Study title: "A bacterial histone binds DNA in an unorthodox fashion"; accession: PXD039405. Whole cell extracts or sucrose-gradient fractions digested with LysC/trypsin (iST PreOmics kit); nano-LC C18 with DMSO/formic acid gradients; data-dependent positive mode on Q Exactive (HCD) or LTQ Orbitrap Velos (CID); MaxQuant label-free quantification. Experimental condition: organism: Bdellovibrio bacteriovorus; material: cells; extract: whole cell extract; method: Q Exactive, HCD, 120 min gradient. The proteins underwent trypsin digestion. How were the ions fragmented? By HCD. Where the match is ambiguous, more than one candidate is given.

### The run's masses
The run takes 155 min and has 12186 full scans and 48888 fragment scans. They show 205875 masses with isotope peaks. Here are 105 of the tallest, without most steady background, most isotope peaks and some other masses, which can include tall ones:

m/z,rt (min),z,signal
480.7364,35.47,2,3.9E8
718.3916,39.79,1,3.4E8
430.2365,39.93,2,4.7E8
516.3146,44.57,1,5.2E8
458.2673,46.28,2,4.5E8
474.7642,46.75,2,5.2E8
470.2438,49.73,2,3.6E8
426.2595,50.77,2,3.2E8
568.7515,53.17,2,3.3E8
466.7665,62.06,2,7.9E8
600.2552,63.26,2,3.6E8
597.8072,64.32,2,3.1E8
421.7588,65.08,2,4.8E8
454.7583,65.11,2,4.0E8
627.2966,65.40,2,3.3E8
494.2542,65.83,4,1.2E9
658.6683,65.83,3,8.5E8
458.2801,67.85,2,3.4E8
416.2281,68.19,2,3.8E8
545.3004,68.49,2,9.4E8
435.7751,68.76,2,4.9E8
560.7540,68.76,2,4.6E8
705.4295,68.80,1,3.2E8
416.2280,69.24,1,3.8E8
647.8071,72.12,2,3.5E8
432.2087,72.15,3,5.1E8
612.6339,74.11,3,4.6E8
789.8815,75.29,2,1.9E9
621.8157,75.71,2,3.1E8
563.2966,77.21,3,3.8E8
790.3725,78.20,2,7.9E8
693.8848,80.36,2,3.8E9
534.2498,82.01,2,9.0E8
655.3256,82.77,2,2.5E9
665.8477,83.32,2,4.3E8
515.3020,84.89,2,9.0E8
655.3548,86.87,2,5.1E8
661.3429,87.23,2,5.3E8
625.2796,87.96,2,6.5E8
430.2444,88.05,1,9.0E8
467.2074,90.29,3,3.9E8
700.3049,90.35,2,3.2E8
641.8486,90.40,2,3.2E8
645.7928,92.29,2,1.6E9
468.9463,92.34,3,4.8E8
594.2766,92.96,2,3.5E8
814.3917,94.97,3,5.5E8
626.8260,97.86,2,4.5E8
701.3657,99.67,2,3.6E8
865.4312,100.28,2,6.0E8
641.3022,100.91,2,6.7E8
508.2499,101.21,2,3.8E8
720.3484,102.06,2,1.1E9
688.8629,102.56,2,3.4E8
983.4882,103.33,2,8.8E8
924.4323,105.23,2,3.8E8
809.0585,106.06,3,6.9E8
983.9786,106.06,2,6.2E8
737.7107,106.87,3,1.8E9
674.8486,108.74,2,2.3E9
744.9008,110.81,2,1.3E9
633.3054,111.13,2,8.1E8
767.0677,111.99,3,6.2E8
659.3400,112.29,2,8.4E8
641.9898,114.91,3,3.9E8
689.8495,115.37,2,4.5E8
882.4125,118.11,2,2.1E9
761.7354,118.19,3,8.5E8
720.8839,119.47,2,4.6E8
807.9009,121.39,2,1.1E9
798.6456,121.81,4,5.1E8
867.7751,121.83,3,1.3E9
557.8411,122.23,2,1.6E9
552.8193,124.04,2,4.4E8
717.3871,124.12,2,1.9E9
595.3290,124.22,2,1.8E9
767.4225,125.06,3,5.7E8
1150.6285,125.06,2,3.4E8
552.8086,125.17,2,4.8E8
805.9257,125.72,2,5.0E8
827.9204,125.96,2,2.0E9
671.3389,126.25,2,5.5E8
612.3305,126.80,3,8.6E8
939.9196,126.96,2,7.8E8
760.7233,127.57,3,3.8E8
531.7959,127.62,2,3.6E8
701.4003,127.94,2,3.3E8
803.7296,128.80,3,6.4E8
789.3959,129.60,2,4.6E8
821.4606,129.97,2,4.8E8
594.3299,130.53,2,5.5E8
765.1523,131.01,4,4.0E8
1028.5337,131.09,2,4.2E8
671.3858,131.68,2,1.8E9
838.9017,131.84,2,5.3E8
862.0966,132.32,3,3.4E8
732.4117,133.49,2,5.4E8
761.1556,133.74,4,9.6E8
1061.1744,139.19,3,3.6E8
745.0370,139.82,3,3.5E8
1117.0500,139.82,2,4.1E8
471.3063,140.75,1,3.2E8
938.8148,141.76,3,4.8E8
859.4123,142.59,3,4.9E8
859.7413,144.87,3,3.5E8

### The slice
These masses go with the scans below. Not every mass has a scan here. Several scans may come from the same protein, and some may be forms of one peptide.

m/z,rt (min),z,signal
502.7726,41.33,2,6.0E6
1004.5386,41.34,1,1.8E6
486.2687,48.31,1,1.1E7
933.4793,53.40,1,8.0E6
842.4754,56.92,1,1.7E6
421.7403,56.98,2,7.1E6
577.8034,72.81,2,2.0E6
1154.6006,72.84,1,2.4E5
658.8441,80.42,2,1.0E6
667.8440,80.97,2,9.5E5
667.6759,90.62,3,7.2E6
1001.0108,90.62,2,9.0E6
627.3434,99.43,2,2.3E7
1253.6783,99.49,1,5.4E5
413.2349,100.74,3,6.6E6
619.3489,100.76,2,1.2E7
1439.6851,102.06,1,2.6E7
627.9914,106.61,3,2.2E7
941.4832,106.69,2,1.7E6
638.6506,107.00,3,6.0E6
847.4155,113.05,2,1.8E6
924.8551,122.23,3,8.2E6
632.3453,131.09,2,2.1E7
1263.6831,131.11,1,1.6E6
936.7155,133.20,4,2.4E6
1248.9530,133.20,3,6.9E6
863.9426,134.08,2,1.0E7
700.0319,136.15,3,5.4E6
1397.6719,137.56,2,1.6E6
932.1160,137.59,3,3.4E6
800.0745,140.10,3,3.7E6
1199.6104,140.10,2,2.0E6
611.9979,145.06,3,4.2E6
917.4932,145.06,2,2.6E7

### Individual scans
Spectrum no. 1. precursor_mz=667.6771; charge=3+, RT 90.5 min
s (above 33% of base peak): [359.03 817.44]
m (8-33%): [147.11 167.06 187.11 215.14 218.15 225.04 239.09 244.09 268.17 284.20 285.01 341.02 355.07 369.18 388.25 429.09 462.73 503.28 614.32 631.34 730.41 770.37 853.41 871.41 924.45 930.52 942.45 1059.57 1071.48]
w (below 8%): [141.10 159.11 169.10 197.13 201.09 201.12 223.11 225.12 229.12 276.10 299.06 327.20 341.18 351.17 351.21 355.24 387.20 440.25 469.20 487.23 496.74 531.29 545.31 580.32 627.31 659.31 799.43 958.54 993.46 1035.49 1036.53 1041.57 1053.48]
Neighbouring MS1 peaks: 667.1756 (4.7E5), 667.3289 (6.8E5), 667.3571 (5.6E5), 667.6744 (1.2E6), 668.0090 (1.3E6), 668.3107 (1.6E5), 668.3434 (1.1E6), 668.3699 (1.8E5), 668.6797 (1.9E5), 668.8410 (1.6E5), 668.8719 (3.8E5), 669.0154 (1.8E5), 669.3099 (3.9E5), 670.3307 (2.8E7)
Ion assignments: 147.11 [y1 +K], 218.15 [y2 +A], 388.25 [y4 +GI], 503.28 [y5 +D], 631.34 [y6 +Q], 730.41 [y7 +V], 817.44 [y8 +S], 930.52 [y9 +I], 1059.57 [y10 +E], 169.10 [b2 +AP], 268.17 [b3 +V], 440.25 [b5 +AT], 770.37 [b9], 871.41 [b10 +T], 942.45 [b11 +A], 1071.48 [b12 +E], 201.12 [y2-NH3], 614.32 [y6-NH3], 799.43 [y8-H2O], 1041.57 [y10-H2O], 853.41 [b10-H2O], 924.45 [b11-H2O], 1053.48 [b12-H2O], 141.10 [a2], 159.11 [internal SV-CO], 187.11 [internal SV], 197.13 [internal PV], 201.09 [internal AE], 244.09 [internal QD]
Proposed peptide: APVATSAGDTAEISVQDGIAK - very strong, 99%

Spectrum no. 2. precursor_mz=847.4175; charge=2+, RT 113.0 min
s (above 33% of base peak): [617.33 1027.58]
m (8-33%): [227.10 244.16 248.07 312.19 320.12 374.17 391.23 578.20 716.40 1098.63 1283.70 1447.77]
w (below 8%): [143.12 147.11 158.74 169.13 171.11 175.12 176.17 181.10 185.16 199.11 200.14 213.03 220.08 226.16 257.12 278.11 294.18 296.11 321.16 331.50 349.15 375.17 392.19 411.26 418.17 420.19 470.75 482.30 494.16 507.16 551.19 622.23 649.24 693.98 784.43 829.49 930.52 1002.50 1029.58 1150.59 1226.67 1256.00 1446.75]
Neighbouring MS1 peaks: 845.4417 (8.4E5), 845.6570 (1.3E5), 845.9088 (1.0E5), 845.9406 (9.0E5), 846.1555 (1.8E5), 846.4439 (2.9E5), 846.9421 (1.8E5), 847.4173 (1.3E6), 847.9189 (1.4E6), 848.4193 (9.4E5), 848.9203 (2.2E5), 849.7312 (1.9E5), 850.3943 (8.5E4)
Ion assignments: 147.11 [y1 +K], 244.16 [y2 +P], 391.23 [y3 +F], 617.33 [y5 +PE], 716.40 [y6 +V], 829.49 [y7 +L], 930.52 [y8 +T], 1027.58 [y9 +P], 1098.63 [y10 +A], 1226.67 [y12 +GA], 1283.70 [y13 +G], 1446.75 [y14 +Y], 248.07 [b2 +SC[Carbamidomethyl]], 226.16 [y2-H2O], 507.16 [b5-H2O], 578.20 [b6-H2O], 649.24 [b7-H2O], 220.08 [a2], 171.11 [internal PT-CO], 181.10 [internal PT-H2O], 199.11 [internal PT], 227.10 [internal PE], 257.12 [internal GGAA], 278.11 [internal YGG], 294.18 [internal PTL-H2O], 312.19 [internal PTL], 349.15 [internal YGGA], 374.17 [internal PEF], 411.26 [internal PTLV]
Proposed peptide: SC[Carbamidomethyl]YGGAAPTLVPEFPK - very strong, 99%

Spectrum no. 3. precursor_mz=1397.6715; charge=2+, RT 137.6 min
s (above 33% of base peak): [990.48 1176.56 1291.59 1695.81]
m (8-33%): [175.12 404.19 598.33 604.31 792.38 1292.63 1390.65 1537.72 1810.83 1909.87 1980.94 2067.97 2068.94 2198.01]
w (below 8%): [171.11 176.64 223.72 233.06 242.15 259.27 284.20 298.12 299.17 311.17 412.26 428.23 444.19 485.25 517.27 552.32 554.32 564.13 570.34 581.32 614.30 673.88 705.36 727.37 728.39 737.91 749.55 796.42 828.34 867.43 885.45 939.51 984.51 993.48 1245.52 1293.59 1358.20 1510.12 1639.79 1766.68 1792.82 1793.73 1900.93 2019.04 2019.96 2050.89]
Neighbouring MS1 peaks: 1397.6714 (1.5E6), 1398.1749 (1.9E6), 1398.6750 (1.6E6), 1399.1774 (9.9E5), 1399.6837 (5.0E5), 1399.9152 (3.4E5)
Ion assignments: 175.12 [y1 +R], 404.19 [y4 +GGD], 517.27 [y5 +L], 604.31 [y6 +S], 705.36 [y7 +T], 792.38 [y8 +S], 990.48 [y10 +PT], 1176.56 [y11 +W], 1291.59 [y12 +D], 1390.65 [y13 +V], 1537.72 [y14 +F], 1695.81 [y16 +GT], 1810.83 [y17 +D], 1909.87 [y18 +V], 1980.94 [y19 +A], 2067.97 [y20 +S], 171.11 [b2 +LG], 284.20 [b3 +L], 412.26 [b4 +Q], 598.33 [b5 +W], 727.37 [b6 +E], 885.45 [b8 +SA], 984.51 [b9 +V], 1792.82 [y17-H2O], 867.43 [b8-H2O], 570.34 [a5], 242.15 [internal LQ], 299.17 [internal GLQ], 444.19 [internal QWE], 485.25 [internal GLQW]
Proposed peptide: LGLQWESAVDGTFVDWPTSTSLGGDR - very strong, 99%

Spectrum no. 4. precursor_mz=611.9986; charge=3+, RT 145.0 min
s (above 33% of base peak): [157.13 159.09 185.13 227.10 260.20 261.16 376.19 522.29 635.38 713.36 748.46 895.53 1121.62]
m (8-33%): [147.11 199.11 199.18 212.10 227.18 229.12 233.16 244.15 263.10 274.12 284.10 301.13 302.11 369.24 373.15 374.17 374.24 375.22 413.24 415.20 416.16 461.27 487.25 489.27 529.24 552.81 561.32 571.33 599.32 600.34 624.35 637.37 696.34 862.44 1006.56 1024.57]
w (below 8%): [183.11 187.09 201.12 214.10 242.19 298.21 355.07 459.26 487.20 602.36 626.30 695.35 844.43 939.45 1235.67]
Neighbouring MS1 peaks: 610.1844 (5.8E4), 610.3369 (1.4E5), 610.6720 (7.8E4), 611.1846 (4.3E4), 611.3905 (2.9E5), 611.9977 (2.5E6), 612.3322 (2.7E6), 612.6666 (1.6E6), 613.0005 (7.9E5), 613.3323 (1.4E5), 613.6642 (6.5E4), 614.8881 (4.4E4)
Ion assignments: 147.11 [y1 +K], 260.20 [y2 +L], 375.22 [y3 +D], 522.29 [y4 +F], 635.38 [y5 +I], 748.46 [y6 +L], 895.53 [y7 +F], 1024.57 [y8 +E], 1121.62 [y9 +P], 561.32 [y9++], 1235.67 [y10 +N], 185.13 [b2 +AL], 298.21 [b3 +I], 413.24 [b4 +D], 599.32 [b5 +W], 713.36 [b6 +N], 939.45 [b8 +PE], 242.19 [y2-H2O], 1006.56 [y8-H2O], 695.35 [b6-H2O], 696.34 [b6-NH3], 157.13 [a2], 571.33 [a5], 199.11 [internal PE-CO], 199.18 [internal LI-CO], 201.12 [internal ID-CO], 212.10 [internal NP], 227.10 [internal PE], 227.18 [internal LI], 229.12 [internal ID], 233.16 [internal FL-CO], 261.16 [internal FL], 263.10 [internal FD], 274.12 [internal DW-CO], 301.13 [internal WN], 302.11 [internal DW], 374.17 [internal PEF], 374.24 [internal FLI], 376.19 [internal IFD], 415.20 [internal IDW], 416.16 [internal DWN], 487.25 [internal PEFL], 489.27 [internal LIFD], 529.24 [internal IDWN], 600.34 [internal PEFLI], 159.09 [imm(W)]
Proposed peptide: ALIDWNPEFLIFDLK - very strong, 99%

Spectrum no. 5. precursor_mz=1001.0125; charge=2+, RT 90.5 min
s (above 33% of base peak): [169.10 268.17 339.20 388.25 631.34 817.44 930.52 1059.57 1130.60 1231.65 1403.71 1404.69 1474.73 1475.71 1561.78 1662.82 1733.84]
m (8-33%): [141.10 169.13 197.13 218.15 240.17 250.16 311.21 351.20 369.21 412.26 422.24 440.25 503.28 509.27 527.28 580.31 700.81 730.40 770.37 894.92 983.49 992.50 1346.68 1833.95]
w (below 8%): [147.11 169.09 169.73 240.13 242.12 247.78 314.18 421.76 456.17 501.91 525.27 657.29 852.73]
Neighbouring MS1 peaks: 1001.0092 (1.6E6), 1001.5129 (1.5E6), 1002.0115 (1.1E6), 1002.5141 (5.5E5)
Same neutral mass as scan 1, in a different charge state and at about the same time. The peaks in common include scan 1's y2, y4, y5, y6, y7, y8, y9 and y10.
Ion assignments: 147.11 [y1 +K], 218.15 [y2 +A], 388.25 [y4 +GI], 503.28 [y5 +D], 631.34 [y6 +Q], 730.40 [y7 +V], 817.44 [y8 +S], 930.52 [y9 +I], 1059.57 [y10 +E], 1130.60 [y11 +A], 1231.65 [y12 +T], 1346.68 [y13 +D], 1403.71 [y14 +G], 1474.73 [y15 +A], 1561.78 [y16 +S], 1662.82 [y17 +T], 1733.84 [y18 +A], 169.10 [b2 +AP], 268.17 [b3 +V], 339.20 [b4 +A], 440.25 [b5 +T], 527.28 [b6 +S], 770.37 [b9 +AGD], 250.16 [b3-H2O], 422.24 [b5-H2O], 509.27 [b6-H2O], 580.31 [b7-H2O], 141.10 [a2], 240.17 [a3], 311.21 [a4], 412.26 [a5], 992.50 [precursor-NH3++], 169.13 [internal PV-CO], 197.13 [internal PV], 369.21 [internal PVAT]
Proposed peptide: APVATSAGDTAEISVQDGIAK - very strong, 99%

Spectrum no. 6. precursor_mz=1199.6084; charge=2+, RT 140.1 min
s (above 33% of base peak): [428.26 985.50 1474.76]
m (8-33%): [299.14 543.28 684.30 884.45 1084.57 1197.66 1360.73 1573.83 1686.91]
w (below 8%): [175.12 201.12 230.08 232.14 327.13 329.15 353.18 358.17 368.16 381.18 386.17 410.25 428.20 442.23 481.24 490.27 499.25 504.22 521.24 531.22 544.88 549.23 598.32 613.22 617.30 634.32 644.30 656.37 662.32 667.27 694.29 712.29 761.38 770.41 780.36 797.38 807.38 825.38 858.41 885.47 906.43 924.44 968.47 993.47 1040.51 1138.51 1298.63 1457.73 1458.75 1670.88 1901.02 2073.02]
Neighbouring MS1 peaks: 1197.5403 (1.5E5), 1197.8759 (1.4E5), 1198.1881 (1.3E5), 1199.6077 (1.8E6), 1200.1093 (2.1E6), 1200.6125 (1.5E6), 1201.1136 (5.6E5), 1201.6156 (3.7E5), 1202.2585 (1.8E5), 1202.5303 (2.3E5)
Ion assignments: 175.12 [y1 +R], 232.14 [y2 +G], 428.26 [y4 +PV], 543.28 [y5 +D], 656.37 [y6 +L], 770.41 [y7 +N], 884.45 [y8 +N], 985.50 [y9 +T], 1084.57 [y10 +V], 1197.66 [y11 +L], 1360.73 [y12 +Y], 1474.76 [y13 +N], 1573.83 [y14 +V], 1686.91 [y15 +L], 327.13 [b2 +YY], 613.22 [b6], 712.29 [b7 +V], 825.38 [b8 +L], 924.44 [b9 +V], 410.25 [y4-H2O], 968.47 [y9-NH3], 1457.73 [y13-NH3], 694.29 [b7-H2O], 906.43 [b9-H2O], 299.14 [a2], 684.30 [a7], 797.38 [a8], 201.12 [internal VT], 230.08 [internal GN[Deamidated]G], 329.15 [internal N[Deamidated]GGV], 490.27 [internal LVNY]
Proposed peptide: YYGN[Deamidated]GGVLVNYLVTNNLDPVGR - strong, 85% or another sequence or form - very weak, 15%

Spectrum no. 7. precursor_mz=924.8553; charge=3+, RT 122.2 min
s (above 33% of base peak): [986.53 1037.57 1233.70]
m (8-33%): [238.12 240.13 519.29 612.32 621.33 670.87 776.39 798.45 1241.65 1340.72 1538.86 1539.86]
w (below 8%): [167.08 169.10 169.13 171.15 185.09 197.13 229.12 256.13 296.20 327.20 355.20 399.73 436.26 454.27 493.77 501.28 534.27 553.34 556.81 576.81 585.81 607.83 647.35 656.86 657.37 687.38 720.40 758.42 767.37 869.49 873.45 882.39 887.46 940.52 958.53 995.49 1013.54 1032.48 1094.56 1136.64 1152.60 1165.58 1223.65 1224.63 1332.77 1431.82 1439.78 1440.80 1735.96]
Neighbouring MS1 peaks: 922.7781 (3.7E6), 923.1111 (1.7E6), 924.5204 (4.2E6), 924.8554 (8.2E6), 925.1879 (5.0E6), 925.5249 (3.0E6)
Ion assignments: 501.28 [y5], 798.45 [y8 +PTV], 399.73 [y8++], 869.49 [y9 +A], 940.52 [y10 +A], 1037.57 [y11 +P], 519.29 [y11++], 1136.64 [y12 +V], 1233.70 [y13 +P], 1332.77 [y14 +V], 1431.82 [y15 +V], 229.12 [b2 +VE], 534.27 [b5 +APH], 647.35 [b6 +I], 776.39 [b7 +E], 873.45 [b8 +P], 986.53 [b9 +I], 493.77 [b9++], 585.81 [b11++ +PS], 1241.65 [b12 +A], 621.33 [b12++], 1340.72 [b13 +V], 670.87 [b13++], 1439.78 [b14 +V], 720.40 [b14++], 1538.86 [b15 +V], 1152.60 [b11-H2O], 576.81 [b11-H2O++], 1223.65 [b12-H2O], 612.32 [b12-H2O++], 958.53 [a9], 167.08 [internal PS-H2O], 169.10 [internal AP], 169.13 [internal VP-CO], 185.09 [internal PS], 197.13 [internal VP], 238.12 [internal PSA-H2O], 240.13 [internal PAA], 256.13 [internal PSA], 296.20 [internal VVP], 355.20 [internal PSAV], 436.26 [internal PVPAA], 454.27 [internal PSAVV], 553.34 [internal PSAVVV], 687.38 [internal PHIEPI], 1440.80 [b14 isotope], 1539.86 [b15 isotope]
Proposed peptide: VEAPHIEPIPSAVVVPVPAAPTVSAAPR selected as M+1 - very strong, 99%

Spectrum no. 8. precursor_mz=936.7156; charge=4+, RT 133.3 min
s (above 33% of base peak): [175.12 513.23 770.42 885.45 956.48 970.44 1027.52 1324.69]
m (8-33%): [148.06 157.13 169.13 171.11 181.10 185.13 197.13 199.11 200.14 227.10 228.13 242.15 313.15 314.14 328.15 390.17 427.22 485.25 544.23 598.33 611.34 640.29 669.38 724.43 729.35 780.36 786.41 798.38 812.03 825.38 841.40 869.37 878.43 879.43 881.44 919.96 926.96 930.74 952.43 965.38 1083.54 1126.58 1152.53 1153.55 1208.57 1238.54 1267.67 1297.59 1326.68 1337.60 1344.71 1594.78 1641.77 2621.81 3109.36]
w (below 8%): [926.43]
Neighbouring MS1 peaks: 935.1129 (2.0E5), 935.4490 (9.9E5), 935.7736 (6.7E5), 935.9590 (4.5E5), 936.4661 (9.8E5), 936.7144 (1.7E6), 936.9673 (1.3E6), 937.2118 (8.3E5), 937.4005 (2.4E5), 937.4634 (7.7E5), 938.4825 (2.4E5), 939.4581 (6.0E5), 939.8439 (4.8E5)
Ion assignments: 175.12 [y1 +R], 485.25 [y3 +YF], 598.33 [y4 +L], 669.38 [y5 +A], 770.42 [y6 +T], 885.45 [y7 +D], 956.48 [y8 +A], 1027.52 [y9 +A], 1126.58 [y10 +V], 1324.69 [y12 +PT], 185.13 [b2 +AL], 611.34 [b6], 724.43 [b7 +L], 1594.78 [b15], 157.13 [a2], 169.13 [internal PV-CO], 171.11 [internal VA], 181.10 [internal PT-H2O], 197.13 [internal PV], 199.11 [internal PT], 227.10 [internal EP], 242.15 [internal VAA], 313.15 [internal PTN], 314.14 [internal PTD], 328.15 [internal PET], 427.22 [internal IPTD], 513.23 [internal PVNSD], 544.23 [internal PSTEE], 640.29 [internal PETPTN]
Proposed peptide: ALIPTDLPSTEEPETPTNPVNSDPTVAADTALYFR selected as M+1 - moderate, 80% or ALIPTDLPSTEEPETPTNPVN[Deamidated]SDPTVAADTALYFR - very weak, 10%

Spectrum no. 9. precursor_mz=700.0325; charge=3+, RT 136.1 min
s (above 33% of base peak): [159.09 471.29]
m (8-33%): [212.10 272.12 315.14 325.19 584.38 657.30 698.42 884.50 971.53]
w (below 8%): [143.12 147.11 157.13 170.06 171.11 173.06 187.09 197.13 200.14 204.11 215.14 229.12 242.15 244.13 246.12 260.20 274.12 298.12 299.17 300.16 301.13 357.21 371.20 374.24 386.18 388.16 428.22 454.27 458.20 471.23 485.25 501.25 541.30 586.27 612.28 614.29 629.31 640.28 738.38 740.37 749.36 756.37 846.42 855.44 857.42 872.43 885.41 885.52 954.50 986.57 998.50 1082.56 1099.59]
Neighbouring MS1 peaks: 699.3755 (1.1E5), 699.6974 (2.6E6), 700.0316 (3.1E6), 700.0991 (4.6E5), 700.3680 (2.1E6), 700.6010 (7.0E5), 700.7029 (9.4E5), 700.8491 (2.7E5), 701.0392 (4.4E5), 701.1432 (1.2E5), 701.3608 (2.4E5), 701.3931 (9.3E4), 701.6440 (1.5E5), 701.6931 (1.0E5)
Ion assignments: 147.11 [y1 +K], 260.20 [y2 +I], 374.24 [y3 +N], 471.29 [y4 +P], 584.38 [y5 +I], 698.42 [y6 +N], 884.50 [y7 +W], 971.53 [y8 +S], 1099.59 [y9 +Q], 173.06 [b2 +DG], 272.12 [b3 +V], 458.20 [b4 +W], 586.27 [b5 +Q], 657.30 [b6 +A], 756.37 [b7 +V], 885.41 [b8 +E], 998.50 [b9 +I], 357.21 [y3-NH3], 454.27 [y4-NH3], 954.50 [y8-NH3], 1082.56 [y9-NH3], 541.30 [y9-H2O++], 640.28 [b6-NH3], 244.13 [a3], 629.31 [a6], 857.42 [a8], 143.12 [internal AV-CO], 171.11 [internal AV], 212.10 [internal PN], 229.12 [internal VE], 242.15 [internal IQ], 246.12 [internal SW-CO], 274.12 [internal SW], 299.17 [internal QAV], 300.16 [internal AVE], 301.13 [internal WN], 315.14 [internal WQ], 325.19 [internal NIP], 386.18 [internal WQA], 388.16 [internal SWN], 428.22 [internal QAVE], 485.25 [internal VWQA], 159.09 [imm(W)]
Proposed peptide: DGVWQAVEIQSWNIPNIK selected as M+1 - very strong, 99%

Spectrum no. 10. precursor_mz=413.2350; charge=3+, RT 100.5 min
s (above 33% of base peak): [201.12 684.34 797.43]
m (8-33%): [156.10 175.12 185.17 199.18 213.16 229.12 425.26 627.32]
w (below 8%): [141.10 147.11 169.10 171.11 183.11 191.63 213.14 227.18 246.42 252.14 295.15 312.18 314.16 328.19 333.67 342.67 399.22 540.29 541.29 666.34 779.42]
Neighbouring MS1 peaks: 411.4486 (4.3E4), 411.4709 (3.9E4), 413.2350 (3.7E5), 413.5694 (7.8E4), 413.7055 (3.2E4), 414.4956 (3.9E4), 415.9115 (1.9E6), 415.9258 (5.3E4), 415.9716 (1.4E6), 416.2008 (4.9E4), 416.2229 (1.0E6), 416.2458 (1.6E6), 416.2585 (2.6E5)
Ion assignments: 175.12 [y1 +R], 312.18 [y2 +H], 425.26 [y3 +L], 540.29 [y4 +D], 627.32 [y5 +S], 314.16 [y5++], 684.34 [y6 +G], 342.67 [y6++], 797.43 [y7 +L], 399.22 [y7++], 229.12 [b2 +DI], 328.19 [b3 +V], 295.15 [y2-NH3], 666.34 [y6-H2O], 333.67 [y6-H2O++], 201.12 [a2], 171.11 [internal LG], 185.17 [internal IV-CO], 199.18 [internal LL-CO], 213.16 [internal IV], 227.18 [internal LL]
Proposed peptide: DIVLLGSDLHR - very strong, 99%

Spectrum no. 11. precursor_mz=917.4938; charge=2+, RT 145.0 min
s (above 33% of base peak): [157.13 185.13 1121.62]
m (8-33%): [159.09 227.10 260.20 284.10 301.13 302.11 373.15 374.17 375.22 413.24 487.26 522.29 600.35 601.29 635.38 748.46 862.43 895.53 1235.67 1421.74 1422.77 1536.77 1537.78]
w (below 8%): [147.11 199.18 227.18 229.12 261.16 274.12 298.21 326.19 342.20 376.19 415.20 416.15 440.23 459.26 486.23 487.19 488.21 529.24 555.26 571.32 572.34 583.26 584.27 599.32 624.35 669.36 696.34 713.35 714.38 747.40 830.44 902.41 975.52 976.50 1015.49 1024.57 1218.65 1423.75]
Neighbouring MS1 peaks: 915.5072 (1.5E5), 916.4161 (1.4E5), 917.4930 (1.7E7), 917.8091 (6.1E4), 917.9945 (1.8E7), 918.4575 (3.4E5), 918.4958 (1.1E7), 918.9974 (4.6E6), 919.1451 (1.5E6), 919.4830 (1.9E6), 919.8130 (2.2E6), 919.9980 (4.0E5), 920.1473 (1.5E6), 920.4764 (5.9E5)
The same neutral mass as scan 4, at another charge and at about the same time. Recurring here: scan 4's y3, y4, y5, y6, y7, y8, y9 and y10.
Ion assignments: 147.11 [y1 +K], 260.20 [y2 +L], 375.22 [y3 +D], 522.29 [y4 +F], 635.38 [y5 +I], 748.46 [y6 +L], 895.53 [y7 +F], 1024.57 [y8 +E], 1121.62 [y9 +P], 1235.67 [y10 +N], 1421.74 [y11 +W], 1536.77 [y12 +D], 185.13 [b2 +AL], 298.21 [b3 +I], 413.24 [b4 +D], 599.32 [b5 +W], 696.34 [b6-NH3], 157.13 [a2], 571.32 [a5], 199.18 [internal LI-CO], 227.10 [internal PE], 227.18 [internal LI], 229.12 [internal ID], 261.16 [internal FL], 274.12 [internal DW-CO], 301.13 [internal WN], 302.11 [internal DW], 342.20 [internal LID], 374.17 [internal PEF], 376.19 [internal IFD], 415.20 [internal IDW], 487.26 [internal PEFL], 488.21 [internal NPEF], 529.24 [internal IDWN], 747.40 [internal PEFLIF], 159.09 [imm(W)], 1537.78 [y12 isotope]
Proposed peptide: ALIDWNPEFLIFDLK - very strong, 99%

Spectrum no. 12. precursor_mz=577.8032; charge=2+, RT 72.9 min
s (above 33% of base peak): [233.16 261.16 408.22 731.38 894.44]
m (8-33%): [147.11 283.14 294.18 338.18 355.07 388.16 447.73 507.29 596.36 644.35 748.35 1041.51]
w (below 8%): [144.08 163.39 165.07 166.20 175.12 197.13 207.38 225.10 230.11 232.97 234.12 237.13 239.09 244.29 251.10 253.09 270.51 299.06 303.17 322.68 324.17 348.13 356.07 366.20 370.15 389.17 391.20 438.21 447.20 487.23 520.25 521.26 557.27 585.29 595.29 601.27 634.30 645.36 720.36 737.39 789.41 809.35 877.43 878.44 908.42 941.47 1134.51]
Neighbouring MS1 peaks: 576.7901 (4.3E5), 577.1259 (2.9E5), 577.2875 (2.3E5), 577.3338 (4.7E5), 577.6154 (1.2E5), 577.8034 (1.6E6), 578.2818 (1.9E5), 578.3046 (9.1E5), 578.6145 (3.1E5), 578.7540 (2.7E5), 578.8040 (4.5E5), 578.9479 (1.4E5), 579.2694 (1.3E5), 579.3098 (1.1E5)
Ion assignments: 147.11 [y1 +K], 294.18 [y2 +F], 408.22 [y3 +N], 507.29 [y4 +V], 644.35 [y5 +H], 322.68 [y5++], 731.38 [y6 +S], 366.20 [y6++], 894.44 [y7 +Y], 447.73 [y7++], 1041.51 [y8 +F], 521.26 [y8++], 261.16 [b2 +LF], 391.20 [y3-NH3], 877.43 [y7-NH3], 233.16 [a2], 225.10 [internal SH], 237.13 [internal HV], 251.10 [internal YS], 324.17 [internal SHV], 370.15 [internal YSH-H2O], 388.16 [internal YSH], 438.21 [internal SHVN], 487.23 [internal YSHV]
Proposed peptide: LFYSHVNFK - very strong, 99%

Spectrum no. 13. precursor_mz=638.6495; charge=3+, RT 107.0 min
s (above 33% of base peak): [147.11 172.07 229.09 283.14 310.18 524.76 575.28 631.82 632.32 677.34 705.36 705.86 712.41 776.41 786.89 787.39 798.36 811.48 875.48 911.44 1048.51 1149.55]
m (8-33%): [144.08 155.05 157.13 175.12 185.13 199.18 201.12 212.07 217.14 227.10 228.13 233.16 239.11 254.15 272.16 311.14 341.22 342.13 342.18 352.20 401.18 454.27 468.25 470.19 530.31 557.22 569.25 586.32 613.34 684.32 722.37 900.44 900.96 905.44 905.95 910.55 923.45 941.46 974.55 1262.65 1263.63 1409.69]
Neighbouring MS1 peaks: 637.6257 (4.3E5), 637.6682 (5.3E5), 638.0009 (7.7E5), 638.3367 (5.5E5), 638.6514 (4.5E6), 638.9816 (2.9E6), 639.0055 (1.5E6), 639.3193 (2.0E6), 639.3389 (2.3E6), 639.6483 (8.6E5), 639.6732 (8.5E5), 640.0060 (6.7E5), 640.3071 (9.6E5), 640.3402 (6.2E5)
Ion assignments: 147.11 [y1 +K], 310.18 [y2 +Y], 468.25 [y4 +SA], 684.32 [y6 +SE], 798.36 [y7 +N], 911.44 [y8 +I], 1048.51 [y9 +H], 524.76 [y9++], 1149.55 [y10 +T], 575.28 [y10++], 1262.65 [y11 +L], 631.82 [y11++], 705.36 [y12++ +F], 786.89 [y13++ +Y], 900.44 [y16++ +GGL], 172.07 [b2 +NG], 229.09 [b3 +G], 342.18 [b4 +L], 155.05 [b2-NH3], 212.07 [b3-NH3], 144.08 [a2], 228.13 [internal IN], 239.11 [internal TH], 283.14 [internal YF-CO], 311.14 [internal YF], 352.20 [internal LTH], 632.32 [y11++ isotope], 705.86 [y12++ isotope], 787.39 [y13++ isotope]
Proposed peptide: NGGLYFLTHINSESAYK - very strong, 99%
Probably co-isolated: IASLSPEDQVVVM[Oxidation]QNLR [z=3] - 175.12 [y1], 185.13 [b2], 272.16 [b3], 530.31 [y4], 677.34 [y5], 776.41 [y6], 875.48 [y7], 941.46 [b9]

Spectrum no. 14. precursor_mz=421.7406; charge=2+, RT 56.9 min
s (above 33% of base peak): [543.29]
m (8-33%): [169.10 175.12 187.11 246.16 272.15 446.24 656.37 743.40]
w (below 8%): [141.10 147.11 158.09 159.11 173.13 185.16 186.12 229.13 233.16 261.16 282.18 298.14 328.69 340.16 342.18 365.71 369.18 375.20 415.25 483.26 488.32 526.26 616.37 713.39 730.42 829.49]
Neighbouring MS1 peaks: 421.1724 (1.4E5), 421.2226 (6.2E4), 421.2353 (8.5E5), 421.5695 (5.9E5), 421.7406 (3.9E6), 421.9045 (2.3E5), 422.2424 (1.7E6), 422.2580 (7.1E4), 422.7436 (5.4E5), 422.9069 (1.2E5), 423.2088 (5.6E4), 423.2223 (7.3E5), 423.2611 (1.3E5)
Ion assignments: 175.12 [y1 +R], 246.16 [y2 +A], 375.20 [y3 +E], 446.24 [y4 +A], 543.29 [y5 +P], 272.15 [y5++], 656.37 [y6 +L], 328.69 [y6++], 743.40 [y7 +S], 187.11 [b2 +VS], 158.09 [y1-NH3], 229.13 [y2-NH3], 526.26 [y5-NH3], 169.10 [b2-H2O], 282.18 [b3-H2O], 159.11 [a2], 298.14 [internal PAE], 369.18 [internal PAEA]
Proposed peptide: VSLPAEAR - very strong, 99%

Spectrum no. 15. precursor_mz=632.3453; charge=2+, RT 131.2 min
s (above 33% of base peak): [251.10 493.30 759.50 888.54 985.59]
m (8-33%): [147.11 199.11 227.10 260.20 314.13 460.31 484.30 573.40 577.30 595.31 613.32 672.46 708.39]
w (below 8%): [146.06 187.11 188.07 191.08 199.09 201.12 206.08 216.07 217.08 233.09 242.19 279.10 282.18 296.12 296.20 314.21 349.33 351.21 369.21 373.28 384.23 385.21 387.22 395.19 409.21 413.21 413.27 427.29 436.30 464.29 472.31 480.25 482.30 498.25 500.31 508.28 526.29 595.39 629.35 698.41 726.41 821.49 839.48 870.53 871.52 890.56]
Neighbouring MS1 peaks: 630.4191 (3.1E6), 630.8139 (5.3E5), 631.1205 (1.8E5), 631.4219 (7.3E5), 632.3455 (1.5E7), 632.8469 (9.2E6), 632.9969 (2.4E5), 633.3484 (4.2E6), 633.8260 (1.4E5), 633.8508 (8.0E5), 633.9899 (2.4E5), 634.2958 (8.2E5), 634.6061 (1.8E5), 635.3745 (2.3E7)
Ion assignments: 147.11 [y1 +K], 260.20 [y2 +I], 373.28 [y3 +L], 460.31 [y4 +S], 573.40 [y5 +L], 672.46 [y6 +V], 759.50 [y7 +S], 888.54 [y8 +E], 985.59 [y9 +P], 493.30 [y9++], 279.10 [b2 +DY], 242.19 [y2-H2O], 870.53 [y8-H2O], 484.30 [y9-H2O++], 251.10 [a2], 187.11 [internal SV], 199.11 [internal PE-CO], 201.12 [internal LS], 217.08 [internal ES], 227.10 [internal PE], 296.12 [internal PES-H2O], 296.20 [internal LSL-H2O], 314.13 [internal PES], 314.21 [internal LSL], 387.22 [internal SVLS], 413.21 [internal PESV], 413.27 [internal VLSL], 427.29 [internal LSLI], 526.29 [internal PESVL], 613.32 [internal PESVLS]
Proposed peptide: DYPESVLSLIK - very strong, 99%

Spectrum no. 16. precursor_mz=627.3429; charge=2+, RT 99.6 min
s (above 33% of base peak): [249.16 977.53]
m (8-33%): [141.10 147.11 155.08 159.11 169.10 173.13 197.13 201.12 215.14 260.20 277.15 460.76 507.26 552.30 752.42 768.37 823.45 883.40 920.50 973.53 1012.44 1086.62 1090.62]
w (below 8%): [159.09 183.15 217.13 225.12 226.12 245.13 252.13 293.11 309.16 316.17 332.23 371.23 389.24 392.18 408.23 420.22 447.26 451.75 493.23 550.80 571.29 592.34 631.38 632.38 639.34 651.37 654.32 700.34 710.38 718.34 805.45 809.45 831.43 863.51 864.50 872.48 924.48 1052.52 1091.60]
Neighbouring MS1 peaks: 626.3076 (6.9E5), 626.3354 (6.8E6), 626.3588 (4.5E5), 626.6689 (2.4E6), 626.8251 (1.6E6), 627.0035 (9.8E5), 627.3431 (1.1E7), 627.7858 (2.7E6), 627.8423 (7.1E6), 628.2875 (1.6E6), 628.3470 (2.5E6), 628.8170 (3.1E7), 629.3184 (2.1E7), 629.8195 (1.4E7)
Ion assignments: 147.11 [y1 +K], 260.20 [y2 +I], 389.24 [y3 +E], 552.30 [y4 +Y], 651.37 [y5 +V], 752.42 [y6 +T], 823.45 [y7 +A], 920.50 [y8 +P], 460.76 [y8++], 977.53 [y9 +G], 1090.62 [y10 +L], 277.15 [b2 +YL], 371.23 [y3-H2O], 805.45 [y7-H2O], 451.75 [y8-H2O++], 316.17 [b3-H2O], 249.16 [a2], 141.10 [internal PA-CO], 155.08 [internal GP], 169.10 [internal PA], 173.13 [internal TV-CO], 201.12 [internal TV], 226.12 [internal GPA], 293.11 [internal YE], 392.18 [internal VYE], 493.23 [internal TVYE]
Proposed peptide: YLGPATVYEIK - very strong, 99%

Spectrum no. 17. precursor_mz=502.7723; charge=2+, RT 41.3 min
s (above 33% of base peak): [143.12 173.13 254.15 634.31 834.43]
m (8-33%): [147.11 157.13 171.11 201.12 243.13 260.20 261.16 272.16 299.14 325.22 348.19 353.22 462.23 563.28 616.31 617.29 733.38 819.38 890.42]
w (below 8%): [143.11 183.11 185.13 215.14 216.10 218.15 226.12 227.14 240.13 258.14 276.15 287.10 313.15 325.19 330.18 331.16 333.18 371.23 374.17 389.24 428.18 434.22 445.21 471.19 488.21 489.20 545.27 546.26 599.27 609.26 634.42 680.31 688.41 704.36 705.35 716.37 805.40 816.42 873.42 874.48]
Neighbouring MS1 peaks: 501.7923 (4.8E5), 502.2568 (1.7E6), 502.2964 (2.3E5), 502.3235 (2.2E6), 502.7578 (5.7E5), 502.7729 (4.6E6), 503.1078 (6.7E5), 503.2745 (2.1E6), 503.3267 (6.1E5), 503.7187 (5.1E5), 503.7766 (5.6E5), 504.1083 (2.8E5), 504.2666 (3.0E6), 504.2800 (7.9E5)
Ion assignments: 147.11 [y1 +K], 261.16 [y2 +N], 348.19 [y3 +S], 462.23 [y4 +N], 563.28 [y5 +T], 634.31 [y6 +A], 733.38 [y7 +V], 834.43 [y8 +T], 171.11 [b2 +GI], 272.16 [b3 +T], 371.23 [b4 +V], 330.18 [y3-H2O], 331.16 [y3-NH3], 445.21 [y4-NH3], 545.27 [y5-H2O], 616.31 [y6-H2O], 617.29 [y6-NH3], 816.42 [y8-H2O], 254.15 [b3-H2O], 353.22 [b4-H2O], 143.12 [a2], 173.13 [internal TV-CO], 183.11 [internal TV-H2O], 201.12 [internal TV], 215.14 [internal IT], 216.10 [internal TN], 374.17 [internal ATNS]
Proposed peptide: GITVATNSNK - very strong, 99%
Probably co-isolated: IADGNVTDAK [z=2] - 185.13 [b2], 218.15 [y2], 333.18 [y3], 434.22 [y4], 704.36 [y7], 819.38 [y8], 890.42 [y9]

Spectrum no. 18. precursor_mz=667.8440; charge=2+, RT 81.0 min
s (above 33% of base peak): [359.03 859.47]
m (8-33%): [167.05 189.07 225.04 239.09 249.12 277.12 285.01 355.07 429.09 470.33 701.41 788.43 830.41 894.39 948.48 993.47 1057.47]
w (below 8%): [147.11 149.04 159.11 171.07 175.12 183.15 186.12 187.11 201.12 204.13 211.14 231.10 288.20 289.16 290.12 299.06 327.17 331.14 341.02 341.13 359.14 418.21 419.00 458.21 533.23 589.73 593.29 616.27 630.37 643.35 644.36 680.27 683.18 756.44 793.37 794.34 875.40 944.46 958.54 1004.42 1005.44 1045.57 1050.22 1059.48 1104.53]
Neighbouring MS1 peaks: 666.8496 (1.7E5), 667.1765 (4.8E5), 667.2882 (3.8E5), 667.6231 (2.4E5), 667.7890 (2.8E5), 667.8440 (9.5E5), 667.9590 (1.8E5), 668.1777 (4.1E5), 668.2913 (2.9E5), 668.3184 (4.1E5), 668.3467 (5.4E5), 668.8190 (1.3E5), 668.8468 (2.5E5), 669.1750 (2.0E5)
Ion assignments: 147.11 [y1 +K], 470.33 [y4 +PIL], 630.37 [y5 +C[Carbamidomethyl]], 701.41 [y6 +A], 788.43 [y7 +S], 859.47 [y8 +A], 958.54 [y9 +V], 1045.57 [y10 +S], 189.07 [b2 +MG], 290.12 [b3 +T], 359.14 [b4-H2O], 458.21 [b5-H2O], 616.27 [b7-H2O], 1057.47 [b11-H2O]
Proposed peptide: MGTSVASAC[Carbamidomethyl]PILK - very strong, 99%

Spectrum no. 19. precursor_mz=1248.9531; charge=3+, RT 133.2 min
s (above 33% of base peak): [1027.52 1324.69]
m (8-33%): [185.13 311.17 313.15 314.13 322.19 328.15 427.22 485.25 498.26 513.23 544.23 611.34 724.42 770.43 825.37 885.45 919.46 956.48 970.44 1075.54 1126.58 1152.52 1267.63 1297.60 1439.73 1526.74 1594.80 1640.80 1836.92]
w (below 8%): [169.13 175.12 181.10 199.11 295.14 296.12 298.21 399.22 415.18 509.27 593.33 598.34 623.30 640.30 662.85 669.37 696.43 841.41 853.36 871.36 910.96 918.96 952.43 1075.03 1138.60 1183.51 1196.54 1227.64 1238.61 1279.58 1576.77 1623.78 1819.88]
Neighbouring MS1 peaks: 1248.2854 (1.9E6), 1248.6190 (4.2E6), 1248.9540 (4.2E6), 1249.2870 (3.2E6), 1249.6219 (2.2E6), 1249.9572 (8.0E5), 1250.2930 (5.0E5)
Ion assignments: 175.12 [y1 +R], 322.19 [y2 +F], 485.25 [y3 +Y], 598.34 [y4 +L], 669.37 [y5 +A], 770.43 [y6 +T], 885.45 [y7 +D], 956.48 [y8 +A], 1027.52 [y9 +A], 1126.58 [y10 +V], 1227.64 [y11 +T], 1324.69 [y12 +P], 662.85 [y12++], 1439.73 [y13 +D], 1526.74 [y14 +S], 1640.80 [y15 +N], 1836.92 [y17 +PV], 918.96 [y17++], 1075.03 [y20++ +PTN], 1238.61 [y23++ +PET], 185.13 [b2 +AL], 298.21 [b3 +I], 611.34 [b6 +PTD], 724.42 [b7 +L], 1138.60 [b11], 1267.63 [b12 +E], 1594.80 [b15 +PET], 1623.78 [y15-NH3], 1819.88 [y17-NH3], 593.33 [b6-H2O], 1576.77 [b15-H2O], 696.43 [a7], 181.10 [internal PT-H2O], 199.11 [internal PT], 295.14 [internal PTN-H2O], 296.12 [internal PTD-H2O], 311.17 [internal NPV], 313.15 [internal PTN], 314.13 [internal PTD], 328.15 [internal PET], 399.22 [internal LPST], 415.18 [internal PSTE], 427.22 [internal IPTD], 509.27 [internal PTNPV], 513.23 [internal PVNSD], 544.23 [internal PSTEE], 640.30 [internal PETPTN], 919.46 [y17++ isotope], 1075.54 [y20++ isotope]
Proposed peptide: ALIPTDLPSTEEPETPTNPVNSDPTVAADTALYFR selected as M+2 - very strong, 99%

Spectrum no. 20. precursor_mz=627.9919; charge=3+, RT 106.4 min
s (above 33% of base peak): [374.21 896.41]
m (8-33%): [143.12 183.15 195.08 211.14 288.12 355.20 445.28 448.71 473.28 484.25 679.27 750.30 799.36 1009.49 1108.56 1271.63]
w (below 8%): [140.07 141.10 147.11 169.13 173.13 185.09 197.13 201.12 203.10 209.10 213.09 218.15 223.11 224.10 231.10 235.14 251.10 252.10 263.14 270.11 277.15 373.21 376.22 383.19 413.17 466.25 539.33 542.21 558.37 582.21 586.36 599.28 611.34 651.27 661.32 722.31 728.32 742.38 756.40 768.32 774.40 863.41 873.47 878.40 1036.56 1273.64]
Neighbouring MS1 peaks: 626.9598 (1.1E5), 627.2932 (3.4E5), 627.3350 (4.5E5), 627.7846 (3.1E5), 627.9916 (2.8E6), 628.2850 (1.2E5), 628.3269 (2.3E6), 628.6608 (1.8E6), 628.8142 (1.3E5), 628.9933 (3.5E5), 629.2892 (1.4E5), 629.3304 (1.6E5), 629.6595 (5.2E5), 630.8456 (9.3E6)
Ion assignments: 147.11 [y1 +K], 218.15 [y2 +A], 484.25 [y4 +EH], 599.28 [y5 +D], 728.32 [y6 +E], 799.36 [y7 +A], 896.41 [y8 +P], 448.71 [y8++], 1009.49 [y9 +L], 1108.56 [y10 +V], 1271.63 [y11 +Y], 231.10 [b2 +ET], 288.12 [b3 +G], 611.34 [b6 +IPL], 774.40 [b7 +Y], 873.47 [b8 +V], 201.12 [y2-NH3], 878.40 [y8-H2O], 213.09 [b2-H2O], 270.11 [b3-H2O], 383.19 [b4-H2O], 756.40 [b7-H2O], 203.10 [a2], 183.15 [internal IP-CO], 209.10 [internal HA], 211.14 [internal IP], 235.14 [internal YV-CO], 263.14 [internal YV], 277.15 [internal LY], 374.21 [internal PLY], 376.22 [internal LYV], 413.17 [internal PAED], 473.28 [internal PLYV], 542.21 [internal PAEDE], 586.36 [internal PLYVL], 679.27 [internal PAEDEH]
Proposed peptide: ETGIPLYVLPAEDEHAK - very strong, 99%

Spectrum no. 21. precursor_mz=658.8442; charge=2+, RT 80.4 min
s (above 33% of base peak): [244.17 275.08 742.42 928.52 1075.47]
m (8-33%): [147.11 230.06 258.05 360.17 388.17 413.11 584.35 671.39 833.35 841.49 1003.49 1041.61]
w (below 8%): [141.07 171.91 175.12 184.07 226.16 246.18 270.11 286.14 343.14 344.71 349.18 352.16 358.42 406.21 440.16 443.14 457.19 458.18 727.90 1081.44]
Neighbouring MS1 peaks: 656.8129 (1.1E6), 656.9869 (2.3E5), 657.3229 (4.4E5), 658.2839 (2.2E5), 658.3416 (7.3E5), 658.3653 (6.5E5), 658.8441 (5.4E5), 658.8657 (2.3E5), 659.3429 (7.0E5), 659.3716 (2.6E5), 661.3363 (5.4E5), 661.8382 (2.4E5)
Ion assignments: 175.12 [y1 +R], 584.35 [y5], 671.39 [y6 +S], 742.42 [y7 +A], 841.49 [y8 +V], 928.52 [y9 +S], 1041.61 [y10 +I], 275.08 [b2 +C[Carbamidomethyl]N], 388.17 [b3 +I], 258.05 [b2-NH3], 457.19 [b4-H2O], 360.17 [a3]
Proposed peptide: C[Carbamidomethyl]NISVASPLAQR selected as M+1 - very strong, 99%

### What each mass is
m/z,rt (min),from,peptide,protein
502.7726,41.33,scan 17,GITVATNSNK,Lipoprotein (Q6MPV5)
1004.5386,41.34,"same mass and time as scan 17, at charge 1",GITVATNSNK,Lipoprotein (Q6MPV5)
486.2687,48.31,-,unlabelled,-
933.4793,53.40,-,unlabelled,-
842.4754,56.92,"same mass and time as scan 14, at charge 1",VSLPAEAR,Uncharacterized protein (Q6MP73)
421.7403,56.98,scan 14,VSLPAEAR,Uncharacterized protein (Q6MP73)
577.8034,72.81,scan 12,LFYSHVNFK,Lipoprotein (Q6MPV5)
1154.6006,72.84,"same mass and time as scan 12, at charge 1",LFYSHVNFK,Lipoprotein (Q6MPV5)
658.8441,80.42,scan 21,C[Carbamidomethyl]NISVASPLAQR selected as M+1,Lipoprotein (Q6MPV5)
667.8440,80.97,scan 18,MGTSVASAC[Carbamidomethyl]PILK,Lipoprotein (Q6MPV5)
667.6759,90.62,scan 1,APVATSAGDTAEISVQDGIAK,Uncharacterized protein (Q6MP73)
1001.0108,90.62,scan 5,APVATSAGDTAEISVQDGIAK,Uncharacterized protein (Q6MP73)
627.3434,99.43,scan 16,YLGPATVYEIK,Uncharacterized protein (Q6MP73)
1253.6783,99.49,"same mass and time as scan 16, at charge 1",YLGPATVYEIK,Uncharacterized protein (Q6MP73)
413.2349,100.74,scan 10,DIVLLGSDLHR,Uncharacterized protein (Q6MP73)
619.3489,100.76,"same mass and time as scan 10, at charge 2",DIVLLGSDLHR,Uncharacterized protein (Q6MP73)
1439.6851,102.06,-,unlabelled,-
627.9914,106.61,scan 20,ETGIPLYVLPAEDEHAK,Uncharacterized protein (Q6MP73)
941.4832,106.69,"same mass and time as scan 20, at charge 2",ETGIPLYVLPAEDEHAK,Uncharacterized protein (Q6MP73)
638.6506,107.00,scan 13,NGGLYFLTHINSESAYK,Lipoprotein (Q6MPV5)
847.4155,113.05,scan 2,SC[Carbamidomethyl]YGGAAPTLVPEFPK,Lipoprotein (Q6MPV5)
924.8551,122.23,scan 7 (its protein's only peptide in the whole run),VEAPHIEPIPSAVVVPVPAAPTVSAAPR selected as M+1,Putative multidrug efflux transporter (Q6MM86) (rests on one peptide)
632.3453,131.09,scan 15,DYPESVLSLIK,Uncharacterized protein (Q6MP73)
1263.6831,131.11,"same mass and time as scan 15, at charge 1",DYPESVLSLIK,Uncharacterized protein (Q6MP73)
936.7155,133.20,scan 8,ALIPTDLPSTEEPETPTNPVNSDPTVAADTALYFR selected as M+1 (uncertain),Lipoprotein (Q6MPV5)
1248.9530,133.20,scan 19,ALIPTDLPSTEEPETPTNPVNSDPTVAADTALYFR selected as M+2,Lipoprotein (Q6MPV5)
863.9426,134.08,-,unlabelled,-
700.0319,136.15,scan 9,DGVWQAVEIQSWNIPNIK selected as M+1,Uncharacterized protein (Q6MP73)
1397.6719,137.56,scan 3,LGLQWESAVDGTFVDWPTSTSLGGDR,Lipoprotein (Q6MPV5)
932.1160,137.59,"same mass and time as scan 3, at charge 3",LGLQWESAVDGTFVDWPTSTSLGGDR,Lipoprotein (Q6MPV5)
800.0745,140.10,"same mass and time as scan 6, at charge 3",YYGN[Deamidated]GGVLVNYLVTNNLDPVGR,Lipoprotein (Q6MPV5)
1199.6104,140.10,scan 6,YYGN[Deamidated]GGVLVNYLVTNNLDPVGR,Lipoprotein (Q6MPV5)
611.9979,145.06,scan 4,ALIDWNPEFLIFDLK,Uncharacterized protein (Q6MP73)
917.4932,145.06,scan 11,ALIDWNPEFLIFDLK,Uncharacterized protein (Q6MP73)

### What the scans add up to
- Scans 1, 4, 5, 9, 10, 11, 14, 15, 16 and 20: 8 peptides of Uncharacterized protein (Bd0991, Q6MP73). These scans cover residues 18-46, 48-73, 95-105, 115-132, 144-160 and 173-183 of its 193 residues.
- Scans 2, 3, 6, 8, 12, 13, 17, 18, 19 and 21: 9 peptides of Lipoprotein (Bd0735, Q6MPV5). These scans cover residues 27-99, 112-133, 181-213 and 222-253 of its 301 residues.